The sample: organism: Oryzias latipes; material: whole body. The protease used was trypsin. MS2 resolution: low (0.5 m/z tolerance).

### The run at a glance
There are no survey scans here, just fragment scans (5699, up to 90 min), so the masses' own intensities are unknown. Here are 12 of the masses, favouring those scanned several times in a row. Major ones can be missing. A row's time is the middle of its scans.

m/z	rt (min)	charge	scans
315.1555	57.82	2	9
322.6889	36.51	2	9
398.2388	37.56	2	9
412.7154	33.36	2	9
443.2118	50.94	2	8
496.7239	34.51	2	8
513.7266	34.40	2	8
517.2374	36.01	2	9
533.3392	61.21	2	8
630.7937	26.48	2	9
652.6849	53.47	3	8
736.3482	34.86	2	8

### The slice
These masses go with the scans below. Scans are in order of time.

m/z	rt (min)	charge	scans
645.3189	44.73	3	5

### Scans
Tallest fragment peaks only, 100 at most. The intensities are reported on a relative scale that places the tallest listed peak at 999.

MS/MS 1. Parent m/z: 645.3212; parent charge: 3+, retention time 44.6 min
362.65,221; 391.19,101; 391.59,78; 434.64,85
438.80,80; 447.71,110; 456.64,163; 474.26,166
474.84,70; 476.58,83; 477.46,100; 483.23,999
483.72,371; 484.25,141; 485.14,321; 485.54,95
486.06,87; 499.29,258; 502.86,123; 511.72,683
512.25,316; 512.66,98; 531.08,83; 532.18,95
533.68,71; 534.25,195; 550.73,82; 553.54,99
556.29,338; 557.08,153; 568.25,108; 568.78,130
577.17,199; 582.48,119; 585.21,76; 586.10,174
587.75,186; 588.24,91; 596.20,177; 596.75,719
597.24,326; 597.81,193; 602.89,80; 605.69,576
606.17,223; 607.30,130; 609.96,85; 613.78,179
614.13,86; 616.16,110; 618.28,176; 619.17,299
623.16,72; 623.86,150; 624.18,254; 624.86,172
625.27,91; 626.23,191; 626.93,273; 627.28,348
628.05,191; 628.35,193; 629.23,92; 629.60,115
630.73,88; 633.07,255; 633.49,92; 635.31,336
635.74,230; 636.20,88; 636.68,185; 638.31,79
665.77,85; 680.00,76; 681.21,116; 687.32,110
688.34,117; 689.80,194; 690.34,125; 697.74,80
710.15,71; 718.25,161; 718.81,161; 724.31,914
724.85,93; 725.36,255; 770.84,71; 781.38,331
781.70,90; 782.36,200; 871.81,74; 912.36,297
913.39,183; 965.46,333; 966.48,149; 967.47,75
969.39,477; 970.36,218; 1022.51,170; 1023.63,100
Likeliest peptide: no peptide assigned

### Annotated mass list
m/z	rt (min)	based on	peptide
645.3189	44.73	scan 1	unlabelled